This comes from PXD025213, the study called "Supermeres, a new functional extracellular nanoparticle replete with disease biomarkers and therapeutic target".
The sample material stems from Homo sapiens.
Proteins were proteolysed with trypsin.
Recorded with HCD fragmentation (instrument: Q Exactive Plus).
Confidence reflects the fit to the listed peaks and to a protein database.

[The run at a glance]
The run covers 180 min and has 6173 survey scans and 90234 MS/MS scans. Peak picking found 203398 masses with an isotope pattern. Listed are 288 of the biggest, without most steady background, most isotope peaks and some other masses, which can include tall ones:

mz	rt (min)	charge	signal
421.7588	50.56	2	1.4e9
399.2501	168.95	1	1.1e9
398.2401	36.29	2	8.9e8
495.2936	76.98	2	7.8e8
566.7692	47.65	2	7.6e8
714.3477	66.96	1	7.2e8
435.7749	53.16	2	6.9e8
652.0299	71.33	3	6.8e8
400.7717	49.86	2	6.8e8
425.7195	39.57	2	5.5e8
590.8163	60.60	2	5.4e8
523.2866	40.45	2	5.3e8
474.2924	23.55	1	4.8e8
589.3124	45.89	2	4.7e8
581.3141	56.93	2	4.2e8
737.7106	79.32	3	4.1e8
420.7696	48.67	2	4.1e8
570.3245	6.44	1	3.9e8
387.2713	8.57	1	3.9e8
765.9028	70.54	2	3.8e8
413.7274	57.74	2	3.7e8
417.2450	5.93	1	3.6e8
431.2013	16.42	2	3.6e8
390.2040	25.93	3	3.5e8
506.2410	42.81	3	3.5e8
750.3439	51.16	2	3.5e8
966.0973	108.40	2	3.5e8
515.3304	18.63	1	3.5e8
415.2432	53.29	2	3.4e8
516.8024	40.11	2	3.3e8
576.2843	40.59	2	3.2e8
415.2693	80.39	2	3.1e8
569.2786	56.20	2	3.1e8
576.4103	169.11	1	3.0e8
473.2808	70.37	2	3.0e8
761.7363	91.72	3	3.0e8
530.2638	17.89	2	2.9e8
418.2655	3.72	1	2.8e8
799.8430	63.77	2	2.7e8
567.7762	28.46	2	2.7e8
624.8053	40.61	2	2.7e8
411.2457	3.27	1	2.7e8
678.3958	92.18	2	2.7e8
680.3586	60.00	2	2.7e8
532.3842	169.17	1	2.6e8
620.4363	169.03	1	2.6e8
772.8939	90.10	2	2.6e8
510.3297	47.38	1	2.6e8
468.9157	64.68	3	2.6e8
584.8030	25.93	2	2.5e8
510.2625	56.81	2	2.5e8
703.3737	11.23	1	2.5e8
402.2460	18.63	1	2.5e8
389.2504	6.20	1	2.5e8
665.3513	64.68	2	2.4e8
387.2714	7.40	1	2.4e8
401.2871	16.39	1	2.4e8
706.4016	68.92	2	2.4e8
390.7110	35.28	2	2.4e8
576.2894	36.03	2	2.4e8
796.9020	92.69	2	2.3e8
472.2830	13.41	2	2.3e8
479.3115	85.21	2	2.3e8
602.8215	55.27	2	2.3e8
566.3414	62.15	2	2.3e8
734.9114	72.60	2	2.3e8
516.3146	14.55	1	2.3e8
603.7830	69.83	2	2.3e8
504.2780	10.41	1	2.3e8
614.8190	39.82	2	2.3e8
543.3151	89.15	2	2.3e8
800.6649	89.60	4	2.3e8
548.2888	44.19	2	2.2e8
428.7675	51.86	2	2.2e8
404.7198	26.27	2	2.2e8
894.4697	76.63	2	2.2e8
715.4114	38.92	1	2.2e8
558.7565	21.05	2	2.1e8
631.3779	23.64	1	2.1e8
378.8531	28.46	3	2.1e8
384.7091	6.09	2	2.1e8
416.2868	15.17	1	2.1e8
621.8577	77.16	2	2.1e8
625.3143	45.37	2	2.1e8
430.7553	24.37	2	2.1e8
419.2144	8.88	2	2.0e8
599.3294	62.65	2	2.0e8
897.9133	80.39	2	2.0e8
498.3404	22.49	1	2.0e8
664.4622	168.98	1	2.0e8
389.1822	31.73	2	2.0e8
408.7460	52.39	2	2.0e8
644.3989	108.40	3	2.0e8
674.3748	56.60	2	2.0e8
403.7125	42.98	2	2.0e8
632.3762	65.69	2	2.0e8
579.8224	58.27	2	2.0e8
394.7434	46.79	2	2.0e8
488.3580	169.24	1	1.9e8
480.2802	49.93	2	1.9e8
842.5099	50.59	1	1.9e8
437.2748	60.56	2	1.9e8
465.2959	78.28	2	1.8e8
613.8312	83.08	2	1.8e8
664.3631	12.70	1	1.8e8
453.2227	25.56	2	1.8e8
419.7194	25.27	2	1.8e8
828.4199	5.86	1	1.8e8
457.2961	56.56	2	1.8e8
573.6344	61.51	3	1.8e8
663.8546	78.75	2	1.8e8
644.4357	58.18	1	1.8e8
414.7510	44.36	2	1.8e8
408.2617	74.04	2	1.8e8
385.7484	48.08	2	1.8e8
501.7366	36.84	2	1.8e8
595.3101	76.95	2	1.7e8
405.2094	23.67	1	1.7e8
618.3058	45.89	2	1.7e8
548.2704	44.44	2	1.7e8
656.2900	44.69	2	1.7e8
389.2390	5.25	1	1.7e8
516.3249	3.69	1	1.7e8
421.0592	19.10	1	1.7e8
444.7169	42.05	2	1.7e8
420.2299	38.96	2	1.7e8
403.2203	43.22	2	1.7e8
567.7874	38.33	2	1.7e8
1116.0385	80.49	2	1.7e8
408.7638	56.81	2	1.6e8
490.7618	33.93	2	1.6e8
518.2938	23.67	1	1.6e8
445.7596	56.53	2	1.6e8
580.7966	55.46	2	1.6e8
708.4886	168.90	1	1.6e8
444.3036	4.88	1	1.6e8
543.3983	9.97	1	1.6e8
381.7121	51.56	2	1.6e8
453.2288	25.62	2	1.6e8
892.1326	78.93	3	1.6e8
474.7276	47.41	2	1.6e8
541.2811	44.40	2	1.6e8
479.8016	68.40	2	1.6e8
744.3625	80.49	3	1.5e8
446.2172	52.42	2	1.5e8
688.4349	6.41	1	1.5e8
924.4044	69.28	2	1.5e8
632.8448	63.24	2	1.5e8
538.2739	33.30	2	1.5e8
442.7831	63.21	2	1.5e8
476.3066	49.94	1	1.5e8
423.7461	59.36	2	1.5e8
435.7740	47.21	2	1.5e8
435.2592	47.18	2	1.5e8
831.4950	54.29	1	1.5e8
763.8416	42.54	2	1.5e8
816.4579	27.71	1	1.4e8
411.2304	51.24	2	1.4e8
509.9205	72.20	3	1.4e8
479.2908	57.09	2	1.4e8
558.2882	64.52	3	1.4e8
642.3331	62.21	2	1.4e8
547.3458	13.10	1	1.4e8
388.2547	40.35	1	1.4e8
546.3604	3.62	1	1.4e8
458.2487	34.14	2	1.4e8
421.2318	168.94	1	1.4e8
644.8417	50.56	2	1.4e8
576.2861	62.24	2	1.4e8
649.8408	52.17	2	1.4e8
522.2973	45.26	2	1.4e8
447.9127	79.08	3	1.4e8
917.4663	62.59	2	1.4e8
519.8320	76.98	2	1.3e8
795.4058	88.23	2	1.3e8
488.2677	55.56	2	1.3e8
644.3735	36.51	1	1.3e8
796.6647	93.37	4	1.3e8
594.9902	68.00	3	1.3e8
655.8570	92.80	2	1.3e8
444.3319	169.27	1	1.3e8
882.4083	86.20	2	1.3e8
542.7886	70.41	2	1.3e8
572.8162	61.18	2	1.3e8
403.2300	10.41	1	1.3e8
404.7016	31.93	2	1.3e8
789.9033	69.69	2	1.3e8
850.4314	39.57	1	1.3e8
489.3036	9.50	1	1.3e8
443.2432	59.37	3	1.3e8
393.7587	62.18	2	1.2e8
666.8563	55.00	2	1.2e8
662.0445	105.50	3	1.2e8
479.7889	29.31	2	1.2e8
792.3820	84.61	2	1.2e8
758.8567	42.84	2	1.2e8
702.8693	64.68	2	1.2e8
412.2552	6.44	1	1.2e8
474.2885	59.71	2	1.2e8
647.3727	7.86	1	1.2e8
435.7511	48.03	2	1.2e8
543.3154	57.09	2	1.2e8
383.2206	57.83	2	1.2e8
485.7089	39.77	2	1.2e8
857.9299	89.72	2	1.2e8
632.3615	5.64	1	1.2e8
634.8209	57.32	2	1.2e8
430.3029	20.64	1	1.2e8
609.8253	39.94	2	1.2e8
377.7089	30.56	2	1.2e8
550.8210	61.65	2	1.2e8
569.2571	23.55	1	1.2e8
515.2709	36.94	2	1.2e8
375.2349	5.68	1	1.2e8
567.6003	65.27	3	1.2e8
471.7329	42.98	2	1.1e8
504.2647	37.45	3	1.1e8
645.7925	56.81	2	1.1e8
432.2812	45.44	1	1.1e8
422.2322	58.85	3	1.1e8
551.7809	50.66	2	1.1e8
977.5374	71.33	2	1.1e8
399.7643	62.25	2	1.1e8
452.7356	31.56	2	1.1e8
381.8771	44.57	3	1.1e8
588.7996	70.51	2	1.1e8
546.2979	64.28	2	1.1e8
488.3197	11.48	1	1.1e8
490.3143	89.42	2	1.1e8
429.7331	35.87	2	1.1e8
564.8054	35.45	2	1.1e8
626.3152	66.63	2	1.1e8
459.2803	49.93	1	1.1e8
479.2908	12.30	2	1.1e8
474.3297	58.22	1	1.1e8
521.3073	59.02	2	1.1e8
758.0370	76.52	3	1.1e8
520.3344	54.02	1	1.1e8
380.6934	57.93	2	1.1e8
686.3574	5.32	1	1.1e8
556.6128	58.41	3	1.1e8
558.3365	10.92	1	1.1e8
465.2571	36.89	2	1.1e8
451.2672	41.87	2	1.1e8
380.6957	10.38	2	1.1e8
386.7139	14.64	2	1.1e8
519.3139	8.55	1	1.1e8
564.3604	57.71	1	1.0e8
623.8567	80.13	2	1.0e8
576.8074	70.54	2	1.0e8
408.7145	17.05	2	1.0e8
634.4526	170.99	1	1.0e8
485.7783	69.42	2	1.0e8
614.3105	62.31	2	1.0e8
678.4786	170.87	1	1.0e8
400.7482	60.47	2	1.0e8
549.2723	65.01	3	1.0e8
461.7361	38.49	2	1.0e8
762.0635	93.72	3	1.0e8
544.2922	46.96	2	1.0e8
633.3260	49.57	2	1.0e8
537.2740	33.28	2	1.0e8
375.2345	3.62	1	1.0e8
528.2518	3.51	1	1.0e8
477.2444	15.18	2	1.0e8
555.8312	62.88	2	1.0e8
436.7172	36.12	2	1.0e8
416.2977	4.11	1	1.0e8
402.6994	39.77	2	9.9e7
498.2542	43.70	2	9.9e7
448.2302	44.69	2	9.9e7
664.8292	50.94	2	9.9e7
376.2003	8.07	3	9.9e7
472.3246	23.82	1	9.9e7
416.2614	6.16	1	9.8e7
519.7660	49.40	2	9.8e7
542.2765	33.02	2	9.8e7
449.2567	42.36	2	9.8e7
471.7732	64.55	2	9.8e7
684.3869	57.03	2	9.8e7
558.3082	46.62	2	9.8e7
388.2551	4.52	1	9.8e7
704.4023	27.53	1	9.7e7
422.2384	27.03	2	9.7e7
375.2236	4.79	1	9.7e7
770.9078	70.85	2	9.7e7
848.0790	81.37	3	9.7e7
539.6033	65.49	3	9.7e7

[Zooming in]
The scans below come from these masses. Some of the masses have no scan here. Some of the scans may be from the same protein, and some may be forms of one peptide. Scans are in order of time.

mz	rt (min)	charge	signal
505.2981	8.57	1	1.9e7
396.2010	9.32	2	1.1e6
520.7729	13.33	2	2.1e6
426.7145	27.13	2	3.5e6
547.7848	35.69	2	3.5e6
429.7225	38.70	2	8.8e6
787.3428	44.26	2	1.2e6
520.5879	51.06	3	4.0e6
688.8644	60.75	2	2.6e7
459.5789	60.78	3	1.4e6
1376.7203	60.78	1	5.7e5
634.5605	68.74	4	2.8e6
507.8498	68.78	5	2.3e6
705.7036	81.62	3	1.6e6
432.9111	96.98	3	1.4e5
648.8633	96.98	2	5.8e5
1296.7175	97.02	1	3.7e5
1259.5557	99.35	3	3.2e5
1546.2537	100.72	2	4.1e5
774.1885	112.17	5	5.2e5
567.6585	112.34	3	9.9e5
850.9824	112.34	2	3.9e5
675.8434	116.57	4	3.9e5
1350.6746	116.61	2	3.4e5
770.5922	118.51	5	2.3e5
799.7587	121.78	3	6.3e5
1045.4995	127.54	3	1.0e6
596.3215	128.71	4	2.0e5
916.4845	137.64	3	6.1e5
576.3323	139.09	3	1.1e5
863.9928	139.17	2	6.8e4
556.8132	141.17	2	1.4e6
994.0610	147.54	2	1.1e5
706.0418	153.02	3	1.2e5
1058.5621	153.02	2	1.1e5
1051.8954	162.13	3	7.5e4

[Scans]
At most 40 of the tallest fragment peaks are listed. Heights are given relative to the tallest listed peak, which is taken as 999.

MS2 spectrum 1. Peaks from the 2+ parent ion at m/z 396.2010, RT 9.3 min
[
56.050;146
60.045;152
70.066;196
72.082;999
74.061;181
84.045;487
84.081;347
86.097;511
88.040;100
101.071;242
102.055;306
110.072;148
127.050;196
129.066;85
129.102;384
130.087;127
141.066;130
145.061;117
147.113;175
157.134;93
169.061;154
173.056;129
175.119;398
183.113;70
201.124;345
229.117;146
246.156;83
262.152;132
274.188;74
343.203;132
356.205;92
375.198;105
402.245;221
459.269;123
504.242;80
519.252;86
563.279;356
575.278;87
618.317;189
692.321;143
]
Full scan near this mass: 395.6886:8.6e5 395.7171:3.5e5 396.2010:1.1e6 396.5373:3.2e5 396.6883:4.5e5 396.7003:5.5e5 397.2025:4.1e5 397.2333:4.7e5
Identified fragments: y1 +R = 175.119; y2 +S = 262.152; y5 +TAE = 563.279; y6 +E = 692.321; b2 +VE = 229.117; a2 = 201.124; immonium S = 60.045; immonium V = 72.082; immonium T = 74.061; immonium E-H2O = 84.045; immonium E = 102.055
Peptide candidates:
- VETAESR - good
Protein: E3 ubiquitin-protein ligase BRE1A (RNF20, Q5VTR2)

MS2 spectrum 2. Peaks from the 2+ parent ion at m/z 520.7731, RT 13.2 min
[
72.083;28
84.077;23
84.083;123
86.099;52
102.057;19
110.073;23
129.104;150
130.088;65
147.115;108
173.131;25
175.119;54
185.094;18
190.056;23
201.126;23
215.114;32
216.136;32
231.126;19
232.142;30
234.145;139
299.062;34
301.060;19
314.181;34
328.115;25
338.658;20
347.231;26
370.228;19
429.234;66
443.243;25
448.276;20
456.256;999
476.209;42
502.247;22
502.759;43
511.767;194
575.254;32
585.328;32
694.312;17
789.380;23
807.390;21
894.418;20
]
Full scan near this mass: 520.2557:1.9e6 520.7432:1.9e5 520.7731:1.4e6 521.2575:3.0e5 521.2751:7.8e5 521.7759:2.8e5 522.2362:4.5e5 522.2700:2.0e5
Identified fragments: y1 +K = 147.115; y2 +S = 234.145; y3 +L = 347.231; y4 +T = 448.276; y5 +H = 585.328; y8++ +GDK = 443.243; b3 +[Delta:H(2)C(2)]-EGD = 328.115; b6 +KHT = 694.312; b7 +L = 807.390; b8 +S = 894.418; y1-NH3 = 130.088; y2-H2O = 216.136; b5-H2O = 575.254; b6-H2O++ = 338.658; b7-H2O = 789.380; a2 = 185.094; p-H2O++ = 511.767; immonium L/I = 86.099; immonium H = 110.073
Peptide candidates:
- [Delta:H(2)C(2)]-EGDKHTLSK - good
Protein: Protein S100-A6 (S100A6, P06703)

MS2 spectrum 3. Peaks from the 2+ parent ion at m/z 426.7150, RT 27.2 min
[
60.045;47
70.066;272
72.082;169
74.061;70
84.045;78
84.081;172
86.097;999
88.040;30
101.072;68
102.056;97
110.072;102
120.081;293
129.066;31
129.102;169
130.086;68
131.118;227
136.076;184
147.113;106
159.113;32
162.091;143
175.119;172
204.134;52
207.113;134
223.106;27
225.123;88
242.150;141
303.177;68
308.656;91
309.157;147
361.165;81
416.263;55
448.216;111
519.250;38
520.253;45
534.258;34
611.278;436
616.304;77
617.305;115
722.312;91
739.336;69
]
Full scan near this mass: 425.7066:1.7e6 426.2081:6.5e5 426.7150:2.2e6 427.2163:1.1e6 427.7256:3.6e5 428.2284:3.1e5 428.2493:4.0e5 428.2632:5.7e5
Identified fragments: y1 +R = 175.119; y4 +SGE = 448.216; y5 +Y = 611.278; y6 +Q = 739.336; b2 +LQ = 242.150; y6-NH3 = 722.312; y6-H2O++ = 361.165; b2-NH3 = 225.123; immonium S = 60.045; immonium E-H2O = 84.045; immonium L/I = 86.097; immonium Q = 101.072; immonium E = 102.056; immonium Y = 136.076
Peptide candidates:
- LQYSGER - good
Protein: Calsyntenin-3 (CLSTN3, Q9BQT9)

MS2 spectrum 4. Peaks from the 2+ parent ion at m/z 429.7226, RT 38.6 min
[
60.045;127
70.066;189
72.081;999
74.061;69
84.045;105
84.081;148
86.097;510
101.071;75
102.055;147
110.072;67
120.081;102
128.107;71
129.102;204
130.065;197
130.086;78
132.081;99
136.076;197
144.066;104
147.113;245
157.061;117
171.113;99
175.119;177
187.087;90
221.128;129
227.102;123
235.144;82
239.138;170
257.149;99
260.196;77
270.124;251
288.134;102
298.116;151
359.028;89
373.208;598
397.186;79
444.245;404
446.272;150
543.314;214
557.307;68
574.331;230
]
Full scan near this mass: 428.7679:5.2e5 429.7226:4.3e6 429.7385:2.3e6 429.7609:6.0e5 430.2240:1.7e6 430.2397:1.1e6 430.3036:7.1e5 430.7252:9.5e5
Identified fragments: y1 +K = 147.113; y3 +PE = 373.208; y4 +A = 444.245; y5 +V = 543.314; y1-H2O = 129.102; y1-NH3 = 130.086; b2-H2O = 298.116; b3-H2O = 397.186; a1 = 102.055; a2 = 288.134; internal-VA = 171.113; internal-PE = 227.102; immonium P = 70.066; immonium V = 72.081; immonium E-H2O = 84.045; immonium K-NH3 = 84.081
Peptide candidates:
- EWVAPEK - good
Protein: Protein arginine N-methyltransferase 5 (PRMT5, O14744)

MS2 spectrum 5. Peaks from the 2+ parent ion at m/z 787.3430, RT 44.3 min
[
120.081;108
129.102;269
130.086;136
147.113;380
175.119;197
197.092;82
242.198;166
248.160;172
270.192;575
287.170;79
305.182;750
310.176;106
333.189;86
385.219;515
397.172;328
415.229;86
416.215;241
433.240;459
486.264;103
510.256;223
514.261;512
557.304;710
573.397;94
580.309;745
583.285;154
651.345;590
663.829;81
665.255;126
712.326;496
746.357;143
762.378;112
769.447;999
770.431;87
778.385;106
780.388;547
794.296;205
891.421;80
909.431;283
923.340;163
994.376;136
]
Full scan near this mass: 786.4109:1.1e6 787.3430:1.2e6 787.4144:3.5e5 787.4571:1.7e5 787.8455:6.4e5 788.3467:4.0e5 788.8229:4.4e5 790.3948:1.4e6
Identified fragments: y1 +K = 147.113; y2 +T = 248.160; y3 +G = 305.182; y4 +Q = 433.240; y5 +F = 580.309; y6 +A = 651.345; y7 +E = 780.388; y8 +E = 909.431; b2 +RL = 270.192; b3 +D = 385.219; b4 +E = 514.261; b5 +C[Trioxidation] = 665.255; b6 +E = 794.296; b7 +E = 923.340; b8 +A = 994.376; y1-H2O = 129.102; y1-NH3 = 130.086; y3-H2O = 287.170; y4-H2O = 415.229; y4-NH3 = 416.215; y7-H2O = 762.378; y8-H2O = 891.421; a2 = 242.198; a4 = 486.264; immonium F = 120.081
Peptide candidates:
- RLDEC[Trioxidation]EEAFQGTK - good
Protein: Proteasome activator complex subunit 3 (PSME3, P61289)

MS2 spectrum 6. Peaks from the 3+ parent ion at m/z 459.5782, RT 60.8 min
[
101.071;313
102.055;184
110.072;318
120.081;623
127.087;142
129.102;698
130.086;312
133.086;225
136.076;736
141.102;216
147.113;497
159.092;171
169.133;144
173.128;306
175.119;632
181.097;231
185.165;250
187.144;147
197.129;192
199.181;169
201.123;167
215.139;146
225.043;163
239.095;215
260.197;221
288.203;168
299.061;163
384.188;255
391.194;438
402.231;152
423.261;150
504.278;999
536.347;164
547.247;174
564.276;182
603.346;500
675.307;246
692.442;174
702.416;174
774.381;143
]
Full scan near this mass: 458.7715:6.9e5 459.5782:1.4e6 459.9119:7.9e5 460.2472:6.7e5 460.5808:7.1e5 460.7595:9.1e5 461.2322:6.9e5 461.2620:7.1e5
Identified fragments: y1 +R = 175.119; y3 +SE = 391.194; y4 +L = 504.278; y5 +V = 603.346; y6 +V = 702.416; b4 = 384.188; b5 +Y = 547.247; b6 +Q = 675.307; b7 +V = 774.381; immonium Q = 101.071; immonium E = 102.055; immonium Y = 136.076
Peptide candidates:
- SPAQYQVVLSER - firm
Protein: Nicotinate phosphoribosyltransferase (NAPRT, Q6XQN6)

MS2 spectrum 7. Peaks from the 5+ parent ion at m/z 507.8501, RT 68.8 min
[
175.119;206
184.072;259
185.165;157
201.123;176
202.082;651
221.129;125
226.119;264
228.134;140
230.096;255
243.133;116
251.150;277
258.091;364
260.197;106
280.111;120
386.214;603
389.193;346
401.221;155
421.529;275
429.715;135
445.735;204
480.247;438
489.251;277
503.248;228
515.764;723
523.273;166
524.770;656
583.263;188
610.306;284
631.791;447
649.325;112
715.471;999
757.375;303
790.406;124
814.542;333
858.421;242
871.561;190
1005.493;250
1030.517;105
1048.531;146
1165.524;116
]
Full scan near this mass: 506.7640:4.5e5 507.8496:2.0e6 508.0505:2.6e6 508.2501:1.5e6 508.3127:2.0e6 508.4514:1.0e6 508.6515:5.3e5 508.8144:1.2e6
Identified fragments: y1 +R = 175.119; y3 +PN = 386.214; y4 +H = 523.273; y5 +S = 610.306; y6 +F = 757.375; y7 +T = 858.421; y7++ = 429.715; y8 +F = 1005.493; y8++ = 503.248; y9 +C[Carbamidomethyl] = 1165.524; y9++ = 583.263; y10++ +P = 631.791; y10+++ = 421.529; b2 +LH = 251.150; b5 +NFH = 649.325; b6++ +Q = 389.193; b7++ +L = 445.735; b8++ +S = 489.251; b9 +A = 1048.531; b9++ = 524.770; b8-H2O++ = 480.247; b9-H2O = 1030.517; b9-H2O++ = 515.764; internal-LS = 201.123; internal-PQ = 226.119; internal-PC[Carbamidomethyl]-CO = 230.096; internal-PC[Carbamidomethyl] = 258.091
Peptide candidates:
- LHNFHQLSAPQPC[Carbamidomethyl]FTFSHPNR - firm
Protein: Protein arginine N-methyltransferase 5 (PRMT5, O14744)

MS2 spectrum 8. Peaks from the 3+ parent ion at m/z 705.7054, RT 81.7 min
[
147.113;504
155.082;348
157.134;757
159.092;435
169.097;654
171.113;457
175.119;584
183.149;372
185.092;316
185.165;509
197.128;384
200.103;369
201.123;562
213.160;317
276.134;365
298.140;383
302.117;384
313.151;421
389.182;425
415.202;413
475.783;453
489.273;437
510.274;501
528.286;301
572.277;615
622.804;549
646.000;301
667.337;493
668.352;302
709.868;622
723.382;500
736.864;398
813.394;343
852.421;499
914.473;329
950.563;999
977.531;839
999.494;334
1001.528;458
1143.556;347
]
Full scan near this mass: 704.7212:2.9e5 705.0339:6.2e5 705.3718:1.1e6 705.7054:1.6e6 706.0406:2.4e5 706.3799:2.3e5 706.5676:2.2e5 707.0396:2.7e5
Identified fragments: y1 +R = 175.119; y8 = 977.531; y8++ = 489.273; y17++ = 1001.528
Peptide candidates:
- LQHMTLAEDVKAM[Oxidation]LTELR - speculative
Protein: N-acylneuraminate-9-phosphatase (NANP, Q8TBE9), if the peptide is right

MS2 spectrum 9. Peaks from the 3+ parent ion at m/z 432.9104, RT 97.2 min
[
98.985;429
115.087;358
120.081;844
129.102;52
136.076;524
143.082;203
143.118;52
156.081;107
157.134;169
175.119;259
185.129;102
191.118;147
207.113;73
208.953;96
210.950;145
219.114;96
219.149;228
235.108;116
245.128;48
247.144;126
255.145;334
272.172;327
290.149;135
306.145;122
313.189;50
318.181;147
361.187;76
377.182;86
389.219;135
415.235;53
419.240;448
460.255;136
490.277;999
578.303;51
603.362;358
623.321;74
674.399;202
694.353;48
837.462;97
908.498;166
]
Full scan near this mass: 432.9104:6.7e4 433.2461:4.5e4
Identified fragments: y1 +R = 175.119; y2 +P = 272.172; y3 +F = 419.240; y4 +A = 490.277; y5 +L = 603.362; y6 +A = 674.399; y7 +Y = 837.462; y8 +A = 908.498; b2 +AA = 143.082; b3 +F = 290.149; b4 +V = 389.219; b5 +A = 460.255; b6 +Y = 623.321; b7 +A = 694.353; y2-NH3 = 255.145; a2 = 115.087; internal-AL-CO = 157.134; internal-AL = 185.129; internal-AF-CO = 191.118; internal-AY-CO = 207.113; internal-AF = 219.114; internal-FV-CO = 219.149; internal-AY = 235.108; internal-FP = 245.128; internal-FV = 247.144; internal-AYA = 306.145; internal-AFV = 318.181; immonium F = 120.081; immonium Y = 136.076
Peptide candidates:
- AAFVAYALAFPR - firm
Protein: Nicotinate phosphoribosyltransferase (NAPRT, Q6XQN6)

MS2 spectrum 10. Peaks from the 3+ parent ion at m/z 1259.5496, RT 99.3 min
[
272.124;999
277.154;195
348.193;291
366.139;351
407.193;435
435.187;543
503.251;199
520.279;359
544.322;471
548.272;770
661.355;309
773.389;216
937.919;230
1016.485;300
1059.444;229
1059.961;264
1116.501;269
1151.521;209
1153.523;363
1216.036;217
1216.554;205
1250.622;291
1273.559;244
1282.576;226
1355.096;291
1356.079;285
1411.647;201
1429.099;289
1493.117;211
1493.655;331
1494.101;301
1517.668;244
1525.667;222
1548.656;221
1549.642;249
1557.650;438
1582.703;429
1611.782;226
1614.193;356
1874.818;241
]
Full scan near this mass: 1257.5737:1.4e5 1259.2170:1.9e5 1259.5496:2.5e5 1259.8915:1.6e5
Identified fragments: y4 = 544.322; y6 +ND = 773.389; y8 +NE = 1016.485; y9 +H = 1153.523; y10 +E = 1282.576; y13 +TAQ = 1582.703; y15 +YE = 1874.818; y15++ = 937.919; y17++ +QD = 1059.444; y19++ +AI = 1151.521; y20++ +E = 1216.036; y21++ +D = 1273.559; y22++ +Y = 1355.096; y24++ +EM[Oxidation] = 1493.117; y25++ +E = 1557.650; y26++ +I = 1614.193; b3 +AEA = 272.124; b4 +Y = 435.187; b5 +L = 548.272; b6 +I = 661.355; y25-H2O++ = 1548.656; b26-H2O++ = 1549.642; a4 = 407.193; a5 = 520.279; internal-YL = 277.154; internal-AYL = 348.193
Peptide candidates:
- AEAYLIEEM[Oxidation]YDEAIQDYETAQEHNENDQQIR selected as M+2 - firm
Protein: DnaJ homolog subfamily C member 3 (DNAJC3, Q13217)

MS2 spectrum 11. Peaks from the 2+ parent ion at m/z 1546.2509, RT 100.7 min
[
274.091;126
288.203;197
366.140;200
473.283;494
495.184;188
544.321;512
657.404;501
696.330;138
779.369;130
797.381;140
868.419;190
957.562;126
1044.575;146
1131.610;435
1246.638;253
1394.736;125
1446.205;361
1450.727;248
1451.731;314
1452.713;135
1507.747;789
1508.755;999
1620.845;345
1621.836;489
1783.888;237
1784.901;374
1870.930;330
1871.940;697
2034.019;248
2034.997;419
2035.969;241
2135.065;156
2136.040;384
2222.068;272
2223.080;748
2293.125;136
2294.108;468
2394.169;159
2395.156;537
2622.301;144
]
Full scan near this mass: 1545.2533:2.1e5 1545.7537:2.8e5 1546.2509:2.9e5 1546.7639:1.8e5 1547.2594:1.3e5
Identified fragments: y2 +LR = 288.203; y4 +GQ = 473.283; y5 +A = 544.321; y6 +L = 657.404; y9 +SNV = 957.562; y10 +S = 1044.575; y11 +S = 1131.610; y12 +D = 1246.638; y14 +GF = 1450.727; y15 +G = 1507.747; y16 +L = 1620.845; y17 +Y = 1783.888; y18 +S = 1870.930; y19 +Y = 2034.019; y20 +T = 2135.065; y21 +S = 2222.068; y22 +A = 2293.125; y23 +T = 2394.169; b8 = 696.330; b9 +T = 797.381; b10 +A = 868.419; b9-H2O = 779.369; y14 iso1 = 1451.731; y15 iso1 = 1508.755; y16 iso1 = 1621.836; y17 iso1 = 1784.901; y18 iso1 = 1871.940; y21 iso1 = 2223.080; y23 iso1 = 2395.156
Peptide candidates:
- AQGPDGGLTASTYSYLGGFDSSSNVLAGQLR selected as M+2 - firm
Protein: Nicotinate phosphoribosyltransferase (NAPRT, Q6XQN6)

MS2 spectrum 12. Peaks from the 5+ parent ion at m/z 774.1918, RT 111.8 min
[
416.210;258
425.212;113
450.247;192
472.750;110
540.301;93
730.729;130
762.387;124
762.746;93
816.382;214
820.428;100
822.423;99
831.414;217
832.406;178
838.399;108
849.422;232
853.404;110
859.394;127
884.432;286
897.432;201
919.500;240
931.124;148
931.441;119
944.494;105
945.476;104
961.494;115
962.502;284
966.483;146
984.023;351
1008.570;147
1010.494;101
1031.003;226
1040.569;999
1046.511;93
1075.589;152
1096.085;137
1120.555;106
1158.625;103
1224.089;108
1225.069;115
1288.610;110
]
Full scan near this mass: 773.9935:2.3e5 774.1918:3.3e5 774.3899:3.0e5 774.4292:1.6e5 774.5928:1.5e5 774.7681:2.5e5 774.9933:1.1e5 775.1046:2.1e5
Identified fragments: y7 = 884.432; y9 +HV = 1120.555; y16++ = 966.483; y17++ +E = 1031.003; y21++ = 1224.089; y21+++ = 816.382; y22++ +E = 1288.610; y22+++ = 859.394; b4 = 450.247; b7 +PSQ = 762.387; b8 +S = 849.422; b8++ = 425.212; b9 +L = 962.502; b10 +L = 1075.589; y7-CH4SO = 820.428; y8-CH4SO = 919.500; b8-H2O = 831.414; b8-NH3 = 832.406; b8-H2O++ = 416.210; b9-H2O = 944.494; b9-NH3 = 945.476; b9-H2O++ = 472.750; b11-H2O = 1158.625
Peptide candidates:
- VHVNPSQSLLTLEGDDVETFNHALQHVAYM[Oxidation]NTLR selected as M+2 - good
Protein: Calsyntenin-3 (CLSTN3, Q9BQT9)

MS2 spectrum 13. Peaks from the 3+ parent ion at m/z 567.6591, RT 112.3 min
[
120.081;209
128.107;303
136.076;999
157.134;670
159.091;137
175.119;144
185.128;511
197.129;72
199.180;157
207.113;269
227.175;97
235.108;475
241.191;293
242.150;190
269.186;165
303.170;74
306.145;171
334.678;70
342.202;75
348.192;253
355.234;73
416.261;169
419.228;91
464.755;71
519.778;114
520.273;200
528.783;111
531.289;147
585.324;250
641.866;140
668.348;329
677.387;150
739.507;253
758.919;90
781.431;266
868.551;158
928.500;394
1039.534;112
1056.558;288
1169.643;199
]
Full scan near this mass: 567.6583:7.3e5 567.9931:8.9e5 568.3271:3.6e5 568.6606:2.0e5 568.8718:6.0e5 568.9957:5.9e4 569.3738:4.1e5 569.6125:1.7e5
Identified fragments: y1 +R = 175.119; y3 +QL = 416.261; y4 +D = 531.289; y5 +H = 668.348; y5++ = 334.678; y6 +L = 781.431; y7 +F = 928.500; y7++ = 464.755; y8 +Q = 1056.558; y8++ = 528.783; y9 +I = 1169.643; y9++ = 585.324; y10++ +I = 641.866; y11++ +A = 677.387; y12++ +Y = 758.919; b2 +LA = 185.128; b3 +Y = 348.192; b4 +A = 419.228; y8-NH3 = 1039.534; y8-H2O++ = 519.778; y8-NH3++ = 520.273; a2 = 157.134; internal-II-CO = 199.180; internal-AY-CO = 207.113; internal-II = 227.175; internal-AY = 235.108; internal-IQ = 242.150; internal-AYA = 306.145; internal-IIQ = 355.234; immonium F = 120.081; immonium Y = 136.076
Peptide candidates:
- LAYAIIQFLHDQLR - firm
Protein: Small glutamine-rich tetratricopeptide repeat-containing protein alpha (SGTA, O43765)

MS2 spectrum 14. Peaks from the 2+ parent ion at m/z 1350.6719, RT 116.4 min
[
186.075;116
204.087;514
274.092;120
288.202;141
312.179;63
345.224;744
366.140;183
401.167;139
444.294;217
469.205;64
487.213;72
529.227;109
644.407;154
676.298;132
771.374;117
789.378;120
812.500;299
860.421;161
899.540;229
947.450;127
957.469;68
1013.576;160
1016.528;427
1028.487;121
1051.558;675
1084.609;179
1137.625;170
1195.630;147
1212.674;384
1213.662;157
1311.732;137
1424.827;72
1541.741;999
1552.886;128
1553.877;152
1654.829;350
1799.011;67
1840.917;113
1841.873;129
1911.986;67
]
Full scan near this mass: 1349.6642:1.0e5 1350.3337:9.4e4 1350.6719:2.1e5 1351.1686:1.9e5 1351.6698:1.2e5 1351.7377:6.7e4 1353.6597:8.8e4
Identified fragments: y2 +LR = 288.202; y8 = 1016.528; y13 = 1541.741; y13++ = 771.374; y14 +L = 1654.829; y16 +SV = 1840.917; y17 +A = 1911.986; b4 = 401.167; b5 +Q = 529.227; b6 +F = 676.298; b7 +L = 789.378; b8 +A = 860.421; b9 +S = 947.450
Peptide candidates:
- DADVQFLASVLPPDTDPAFFEHLR - good
Protein: Nicotinate phosphoribosyltransferase (NAPRT, Q6XQN6)

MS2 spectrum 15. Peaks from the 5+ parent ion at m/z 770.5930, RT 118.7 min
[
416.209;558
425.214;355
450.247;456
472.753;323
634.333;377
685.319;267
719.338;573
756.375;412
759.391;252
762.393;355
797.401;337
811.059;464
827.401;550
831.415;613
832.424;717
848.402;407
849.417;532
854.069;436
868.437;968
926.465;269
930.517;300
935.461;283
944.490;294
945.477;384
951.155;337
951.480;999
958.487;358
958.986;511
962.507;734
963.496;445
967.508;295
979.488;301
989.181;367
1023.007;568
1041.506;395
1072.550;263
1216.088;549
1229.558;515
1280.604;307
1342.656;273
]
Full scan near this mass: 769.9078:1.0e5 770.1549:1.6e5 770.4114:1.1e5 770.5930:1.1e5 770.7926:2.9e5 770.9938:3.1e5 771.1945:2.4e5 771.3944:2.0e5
Identified fragments: y6 = 797.401; y7 +A = 868.437; y8 +V = 967.508; y16++ = 958.487; y17++ +E = 1023.007; y18++ +V = 1072.550; y21++ +GDD = 1216.088; y21+++ = 811.059; y22++ +E = 1280.604; y22+++ = 854.069; b4 = 450.247; b6 +PS = 634.333; b7 +Q = 762.393; b8 +S = 849.417; b8++ = 425.214; b9 +L = 962.507; b8-H2O = 831.415; b8-H2O++ = 416.209; b9-H2O = 944.490; b9-NH3 = 945.477; b9-H2O++ = 472.753; y16++ iso1 = 958.986
Peptide candidates:
- VHVNPSQSLLTLEGDDVETFNHALQHVAYMNTLR - good
Protein: Calsyntenin-3 (CLSTN3, Q9BQT9)

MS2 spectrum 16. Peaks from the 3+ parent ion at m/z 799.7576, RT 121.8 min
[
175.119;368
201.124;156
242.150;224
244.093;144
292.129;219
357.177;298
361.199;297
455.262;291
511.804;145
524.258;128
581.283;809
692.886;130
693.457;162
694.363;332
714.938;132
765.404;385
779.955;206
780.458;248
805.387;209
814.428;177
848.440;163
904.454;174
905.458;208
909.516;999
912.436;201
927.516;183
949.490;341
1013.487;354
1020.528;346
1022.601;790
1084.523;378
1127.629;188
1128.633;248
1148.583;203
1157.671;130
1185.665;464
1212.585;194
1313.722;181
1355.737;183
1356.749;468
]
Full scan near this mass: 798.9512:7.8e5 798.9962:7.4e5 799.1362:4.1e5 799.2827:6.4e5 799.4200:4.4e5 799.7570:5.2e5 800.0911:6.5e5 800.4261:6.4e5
Identified fragments: y1 +R = 175.119; y2 +W = 361.199; y3 +Y = 524.258; y4 +G = 581.283; y5 +L = 694.363; y6 +A = 765.404; y7 +M[Oxidation] = 912.436; y8 +T = 1013.487; y9 +A = 1084.523; y10 +Q = 1212.585; b9 = 909.516; b9++ = 455.262; b10 +L = 1022.601; b10++ = 511.804; b11 +Y = 1185.665; b12 +Q = 1313.722; b13++ +A = 692.886; y7-CH4SO = 848.440; y8-CH4SO = 949.490; y9-CH4SO = 1020.528; y10-CH4SO = 1148.583; a11 = 1157.671; internal-ALG = 242.150; internal-YQ = 292.129
Peptide candidates:
- AAARPLLTDLYQATM[Oxidation]ALGYWR - firm
Protein: Nicotinate phosphoribosyltransferase (NAPRT, Q6XQN6)

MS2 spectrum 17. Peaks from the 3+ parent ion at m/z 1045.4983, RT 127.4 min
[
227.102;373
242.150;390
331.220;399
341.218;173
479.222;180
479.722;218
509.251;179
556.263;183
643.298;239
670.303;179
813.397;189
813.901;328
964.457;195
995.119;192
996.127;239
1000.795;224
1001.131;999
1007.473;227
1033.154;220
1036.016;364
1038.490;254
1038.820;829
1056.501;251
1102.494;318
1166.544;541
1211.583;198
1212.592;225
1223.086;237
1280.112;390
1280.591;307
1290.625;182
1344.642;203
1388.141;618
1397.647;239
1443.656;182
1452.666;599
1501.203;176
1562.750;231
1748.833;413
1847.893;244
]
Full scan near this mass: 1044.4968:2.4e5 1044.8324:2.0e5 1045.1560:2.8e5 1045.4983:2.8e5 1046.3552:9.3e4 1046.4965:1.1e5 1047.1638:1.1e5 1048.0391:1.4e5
Identified fragments: no assignments
Peptide candidates: no confident match

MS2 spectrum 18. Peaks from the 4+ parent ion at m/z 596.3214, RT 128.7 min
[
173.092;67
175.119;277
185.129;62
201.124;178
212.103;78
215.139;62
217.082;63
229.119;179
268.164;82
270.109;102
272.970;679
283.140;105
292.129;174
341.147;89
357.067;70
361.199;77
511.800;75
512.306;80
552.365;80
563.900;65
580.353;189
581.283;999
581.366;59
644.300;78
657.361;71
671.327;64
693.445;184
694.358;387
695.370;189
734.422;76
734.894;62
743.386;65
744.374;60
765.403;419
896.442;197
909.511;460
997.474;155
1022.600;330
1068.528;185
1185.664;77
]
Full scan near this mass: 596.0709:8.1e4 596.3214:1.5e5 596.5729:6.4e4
Identified fragments: y1 +R = 175.119; y2 +W = 361.199; y4 +GY = 581.283; y5 +L = 694.358; y6 +A = 765.403; y7 +M = 896.442; y8 +T = 997.474; y9 +A = 1068.528; b6 = 580.353; b7 +L = 693.445; b9 +TD = 909.511; b10 +L = 1022.600; b10++ = 511.800; b11 +Y = 1185.664; b12++ +Q = 657.361; y11-H2O++ = 671.327; b14-NH3++ = 734.894; internal-AT = 173.092; internal-AL = 185.129; internal-DL-CO = 201.124; internal-LT = 215.139; internal-TD = 217.082; internal-DL = 229.119; internal-YQ = 292.129; b10++ iso1 = 512.306
Peptide candidates:
- AAARPLLTDLYQATMALGYWR selected as M+1 - firm
Protein: Nicotinate phosphoribosyltransferase (NAPRT, Q6XQN6)

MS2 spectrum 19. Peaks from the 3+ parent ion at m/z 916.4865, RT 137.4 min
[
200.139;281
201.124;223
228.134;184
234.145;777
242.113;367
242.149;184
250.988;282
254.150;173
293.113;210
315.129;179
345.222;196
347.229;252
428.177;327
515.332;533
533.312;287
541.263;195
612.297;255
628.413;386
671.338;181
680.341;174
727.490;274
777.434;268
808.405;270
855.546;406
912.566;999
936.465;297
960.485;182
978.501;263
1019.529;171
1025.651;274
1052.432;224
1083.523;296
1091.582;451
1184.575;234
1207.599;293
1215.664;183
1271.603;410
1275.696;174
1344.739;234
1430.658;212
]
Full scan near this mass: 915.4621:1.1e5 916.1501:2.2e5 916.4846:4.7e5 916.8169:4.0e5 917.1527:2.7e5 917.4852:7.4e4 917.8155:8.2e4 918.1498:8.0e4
Identified fragments: y3 +AVR = 345.222; y5 +GL = 515.332; y6 +L = 628.413; y7 +V = 727.490; y9 +GA = 855.546; y10 +G = 912.566; y11 +L = 1025.651; b10 = 1052.432; b14 = 1430.658; internal-LGG = 228.134; internal-GLA = 242.149; internal-PPLAYE = 671.338
Peptide candidates:
- VDFSGGWSDTPPLAYELGGAVLGLAVR - good
Protein: L-fucose kinase (FCSK, Q8N0W3)
Likely interfering peptide: KYSVWIGGSILASLSTFQQM[Oxidation]WISK (3+), giving y2 = 234.145; y3 = 347.229; y4 = 533.312; y5 = 680.341; b6 = 777.434; y6 = 808.405; y7 = 936.465; b9 = 978.501; y9 = 1184.575

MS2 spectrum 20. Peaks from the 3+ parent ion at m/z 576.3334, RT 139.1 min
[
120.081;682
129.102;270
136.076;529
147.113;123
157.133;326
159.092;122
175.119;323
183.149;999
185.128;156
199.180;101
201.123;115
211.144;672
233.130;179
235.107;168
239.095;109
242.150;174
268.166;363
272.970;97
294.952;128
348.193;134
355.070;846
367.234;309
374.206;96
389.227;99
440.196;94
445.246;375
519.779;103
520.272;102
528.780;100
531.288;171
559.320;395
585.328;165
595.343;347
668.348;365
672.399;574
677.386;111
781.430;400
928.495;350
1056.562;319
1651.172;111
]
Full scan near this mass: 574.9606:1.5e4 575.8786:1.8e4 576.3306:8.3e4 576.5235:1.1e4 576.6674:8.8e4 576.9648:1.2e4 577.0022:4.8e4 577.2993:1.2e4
Compared with scan 13, the neutral mass is about 26.02 Da heavier. The peaks in common include that scan's y4, y5, y6, y7, y8, y8++, y9++ and y11++. Shifted by that mass: scan 13's b2 to 211.144, b3 to 374.206, b4 to 445.246.
Identified fragments: y1 +R = 175.119; y4 +DQL = 531.288; y5 +H = 668.348; y6 +L = 781.430; y7 +F = 928.495; y8 +Q = 1056.562; y8++ = 528.780; y9++ +I = 585.328; y11++ +AI = 677.386; b2 +[Delta:H(2)C(2)]-LA = 211.144; b3 +Y = 374.206; b4 +A = 445.246; y8-H2O++ = 519.779; y8-NH3++ = 520.272; a2 = 183.149; internal-AI-CO = 157.133; internal-AI = 185.128; internal-AY = 235.107; internal-IQ = 242.150; internal-YAI = 348.193; immonium F = 120.081; immonium Y = 136.076
Peptide candidates:
- [Delta:H(2)C(2)]-LAYAIIQFLHDQLR - good
Protein: Small glutamine-rich tetratricopeptide repeat-containing protein alpha (SGTA, O43765)

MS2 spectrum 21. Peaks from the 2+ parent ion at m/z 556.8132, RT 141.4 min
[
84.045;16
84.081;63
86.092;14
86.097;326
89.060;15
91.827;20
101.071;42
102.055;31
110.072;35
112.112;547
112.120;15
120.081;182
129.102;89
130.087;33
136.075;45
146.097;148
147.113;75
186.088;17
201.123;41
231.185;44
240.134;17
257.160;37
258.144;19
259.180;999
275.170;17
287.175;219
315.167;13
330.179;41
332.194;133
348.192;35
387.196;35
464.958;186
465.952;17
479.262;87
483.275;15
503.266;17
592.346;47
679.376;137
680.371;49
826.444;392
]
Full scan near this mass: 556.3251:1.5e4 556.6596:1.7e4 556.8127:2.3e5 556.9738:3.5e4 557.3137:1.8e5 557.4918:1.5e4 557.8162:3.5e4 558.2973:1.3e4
Identified fragments: y1 +K = 147.113; y2 +Q = 275.170; y3 +G = 332.194; y4 +F = 479.262; y4++ = 240.134; y5 +L = 592.346; y6 +S = 679.376; y7 +F = 826.444; b2 +[Delta:H(2)C(2)]-FL = 287.175; y1-H2O = 129.102; y1-NH3 = 130.087; y2-H2O = 257.160; y2-NH3 = 258.144; y3-NH3 = 315.167; b4-H2O = 503.266; a1 = 146.097; a2 = 259.180; internal-GQ = 186.088; internal-SL = 201.123; internal-LFS-H2O = 330.179; internal-LFS = 348.192; immonium Q-NH3 = 84.045; immonium K-NH3 = 84.081; immonium L/I = 86.097; immonium Q = 101.071; immonium F = 120.081
Peptide candidates:
- [Delta:H(2)C(2)]-FLFSLFGQK - fair
Protein: Aminoacyl tRNA synthase complex-interacting multifunctional protein 2 (AIMP2, Q13155), if the peptide is right

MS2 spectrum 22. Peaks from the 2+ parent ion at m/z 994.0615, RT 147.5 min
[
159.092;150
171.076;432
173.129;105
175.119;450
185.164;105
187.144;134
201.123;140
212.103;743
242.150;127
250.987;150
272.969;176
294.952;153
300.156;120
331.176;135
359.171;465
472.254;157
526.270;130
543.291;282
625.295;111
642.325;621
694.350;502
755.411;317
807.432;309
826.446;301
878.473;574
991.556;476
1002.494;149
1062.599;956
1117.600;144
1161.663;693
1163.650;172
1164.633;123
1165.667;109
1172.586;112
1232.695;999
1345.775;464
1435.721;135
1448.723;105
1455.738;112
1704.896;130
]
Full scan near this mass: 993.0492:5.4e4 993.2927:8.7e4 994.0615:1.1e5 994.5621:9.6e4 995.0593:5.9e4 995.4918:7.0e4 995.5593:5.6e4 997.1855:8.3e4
Identified fragments: y1 +R = 175.119; y6 = 694.350; y7 +L = 807.432; y8 +A = 878.473; y9 +L = 991.556; y10 +A = 1062.599; y11 +V = 1161.663; y12 +A = 1232.695; y13 +L = 1345.775; b2 +[Delta:H(2)C(2)]-SG = 171.076; b6 = 642.325; b7 +L = 755.411; b8 +A = 826.446; b6-NH3 = 625.295; b12-NH3 = 1163.650; internal-PN = 212.103; internal-AVA = 242.150; internal-LGE = 300.156; internal-PNF = 359.171; internal-LPNF = 472.254; internal-PNFLA = 543.291
Peptide candidates:
- [Delta:H(2)C(2)]-SGLPNFLAVALALGELGYR - tentative
Protein: Nicotinate phosphoribosyltransferase (NAPRT, Q6XQN6), if the peptide is right

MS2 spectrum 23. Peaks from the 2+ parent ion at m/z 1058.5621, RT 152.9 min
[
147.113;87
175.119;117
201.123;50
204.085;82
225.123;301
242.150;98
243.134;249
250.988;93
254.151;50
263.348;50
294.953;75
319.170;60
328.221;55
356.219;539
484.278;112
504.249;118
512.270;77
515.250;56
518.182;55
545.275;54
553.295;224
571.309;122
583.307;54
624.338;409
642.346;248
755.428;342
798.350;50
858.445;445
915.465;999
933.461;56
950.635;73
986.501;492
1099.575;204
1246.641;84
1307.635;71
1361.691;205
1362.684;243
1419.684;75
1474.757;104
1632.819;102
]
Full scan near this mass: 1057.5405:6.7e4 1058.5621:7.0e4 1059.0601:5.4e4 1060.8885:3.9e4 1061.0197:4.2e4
Identified fragments: y1 +R = 175.119; y3 +SG = 319.170; y6 +GGA = 504.249; y10 = 858.445; y11 +G = 915.465; y12 +A = 986.501; y13 +L = 1099.575; y14 +F = 1246.641; y15 +D = 1361.691; y16 +L = 1474.757; y18 +SA = 1632.819; b2 +[Acetyl]-SL = 243.134; b3 +L = 356.219; b4 +Q = 484.278; b5 +S = 571.309; b6 +A = 642.346; b7 +L = 755.428; b2-H2O = 225.123; b5-H2O = 553.295; b6-H2O = 624.338; a3 = 328.221; internal-SL = 201.123; internal-LQ = 242.150; y15 iso1 = 1362.684
Peptide candidates:
- [Acetyl]-SLLQSALDFLAGPGSLGGASGR - firm
Protein: Cyclin-G-associated kinase (GAK, O14976)

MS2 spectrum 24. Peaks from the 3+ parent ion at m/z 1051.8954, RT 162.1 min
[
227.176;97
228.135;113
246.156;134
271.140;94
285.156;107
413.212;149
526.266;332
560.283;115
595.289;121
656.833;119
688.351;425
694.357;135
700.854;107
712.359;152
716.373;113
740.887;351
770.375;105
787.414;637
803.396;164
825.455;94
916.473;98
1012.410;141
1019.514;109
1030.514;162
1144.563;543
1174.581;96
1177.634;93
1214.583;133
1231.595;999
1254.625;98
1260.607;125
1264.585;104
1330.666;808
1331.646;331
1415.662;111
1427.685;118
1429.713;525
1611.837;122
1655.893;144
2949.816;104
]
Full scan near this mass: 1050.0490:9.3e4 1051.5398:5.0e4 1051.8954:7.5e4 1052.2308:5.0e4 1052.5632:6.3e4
Identified fragments: y2 +AR = 246.156; y7 = 803.396; y8 +I = 916.473; y9 +N = 1030.514; y10 +N = 1144.563; y11 +S = 1231.595; y12 +V = 1330.666; y13 +V = 1429.713; y15 +LI = 1655.893; b4 = 285.156; b5 +Q = 413.212; b6 +F = 560.283; b7 +Q = 688.351; b8 +V = 787.414; b15 = 1611.837; y11-NH3 = 1214.583; y12-H2O++ = 656.833; b8-NH3 = 770.375; internal-LI = 227.176; internal-QV = 228.135; internal-AAQ = 271.140; internal-PWLE = 526.266
Peptide candidates:
- AAAAQFQVPWLESVLIVVSNNIDEEALAR - firm
Protein: Nicotinate phosphoribosyltransferase (NAPRT, Q6XQN6)

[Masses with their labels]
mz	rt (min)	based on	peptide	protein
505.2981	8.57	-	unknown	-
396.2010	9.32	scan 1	VETAESR	RNF20
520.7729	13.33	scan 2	[Delta:H(2)C(2)]-EGDKHTLSK	S100A6
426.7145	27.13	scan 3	LQYSGER	CLSTN3
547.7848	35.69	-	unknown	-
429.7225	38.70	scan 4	EWVAPEK	PRMT5
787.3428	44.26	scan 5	RLDEC[Trioxidation]EEAFQGTK	PSME3
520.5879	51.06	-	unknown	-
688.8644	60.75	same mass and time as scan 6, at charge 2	SPAQYQVVLSER	NAPRT
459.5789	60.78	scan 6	SPAQYQVVLSER	NAPRT
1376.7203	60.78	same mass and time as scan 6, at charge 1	SPAQYQVVLSER	NAPRT
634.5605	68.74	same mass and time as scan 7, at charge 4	LHNFHQLSAPQPC[Carbamidomethyl]FTFSHPNR	PRMT5
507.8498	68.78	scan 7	LHNFHQLSAPQPC[Carbamidomethyl]FTFSHPNR	PRMT5
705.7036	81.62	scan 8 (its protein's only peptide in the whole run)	LQHMTLAEDVKAM[Oxidation]LTELR (only a guess)	NANP, if the peptide is right (rests on one peptide)
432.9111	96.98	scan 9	AAFVAYALAFPR	NAPRT
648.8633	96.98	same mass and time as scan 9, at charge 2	AAFVAYALAFPR	NAPRT
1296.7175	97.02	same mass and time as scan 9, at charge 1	AAFVAYALAFPR	NAPRT
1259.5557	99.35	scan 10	AEAYLIEEM[Oxidation]YDEAIQDYETAQEHNENDQQIR selected as M+2	DNAJC3
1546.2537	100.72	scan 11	AQGPDGGLTASTYSYLGGFDSSSNVLAGQLR selected as M+2	NAPRT
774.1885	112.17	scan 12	VHVNPSQSLLTLEGDDVETFNHALQHVAYM[Oxidation]NTLR selected as M+2	CLSTN3
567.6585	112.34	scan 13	LAYAIIQFLHDQLR	SGTA
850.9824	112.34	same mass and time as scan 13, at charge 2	LAYAIIQFLHDQLR	SGTA
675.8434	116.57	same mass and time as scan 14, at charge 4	DADVQFLASVLPPDTDPAFFEHLR	NAPRT
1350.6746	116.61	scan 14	DADVQFLASVLPPDTDPAFFEHLR	NAPRT
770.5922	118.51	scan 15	VHVNPSQSLLTLEGDDVETFNHALQHVAYMNTLR	CLSTN3
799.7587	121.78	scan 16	AAARPLLTDLYQATM[Oxidation]ALGYWR	NAPRT
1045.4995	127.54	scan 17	unknown	-
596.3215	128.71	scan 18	AAARPLLTDLYQATMALGYWR selected as M+1	NAPRT
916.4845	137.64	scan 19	VDFSGGWSDTPPLAYELGGAVLGLAVR	FCSK
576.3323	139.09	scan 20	[Delta:H(2)C(2)]-LAYAIIQFLHDQLR	SGTA
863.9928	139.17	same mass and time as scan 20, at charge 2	[Delta:H(2)C(2)]-LAYAIIQFLHDQLR	SGTA
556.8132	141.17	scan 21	[Delta:H(2)C(2)]-FLFSLFGQK (uncertain)	AIMP2, if the peptide is right
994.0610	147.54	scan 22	[Delta:H(2)C(2)]-SGLPNFLAVALALGELGYR (uncertain)	NAPRT, if the peptide is right
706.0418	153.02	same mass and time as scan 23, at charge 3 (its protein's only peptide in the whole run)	[Acetyl]-SLLQSALDFLAGPGSLGGASGR	GAK (rests on one peptide)
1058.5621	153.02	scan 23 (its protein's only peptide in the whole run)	[Acetyl]-SLLQSALDFLAGPGSLGGASGR	GAK (rests on one peptide)
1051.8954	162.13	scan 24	AAAAQFQVPWLESVLIVVSNNIDEEALAR	NAPRT

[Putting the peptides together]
- Scans 3, 12 and 15: 2 peptides of Calsyntenin-3 (CLSTN3, Q9BQT9). These scans cover residues 206-212 and 567-600 of its 956 residues.
- Scans 4 and 7: 2 peptides of Protein arginine N-methyltransferase 5 (PRMT5, O14744). These scans cover residues 422-428 and 506-526 of its 637 residues.
- Scans 6, 9, 11, 14, 16, 18 and 24: 6 peptides of Nicotinate phosphoribosyltransferase (NAPRT, Q6XQN6). These scans cover residues 11-31, 74-97, 173-203, 270-281, 337-365 and 513-524 of its 538 residues. Scan 22 may belong here too.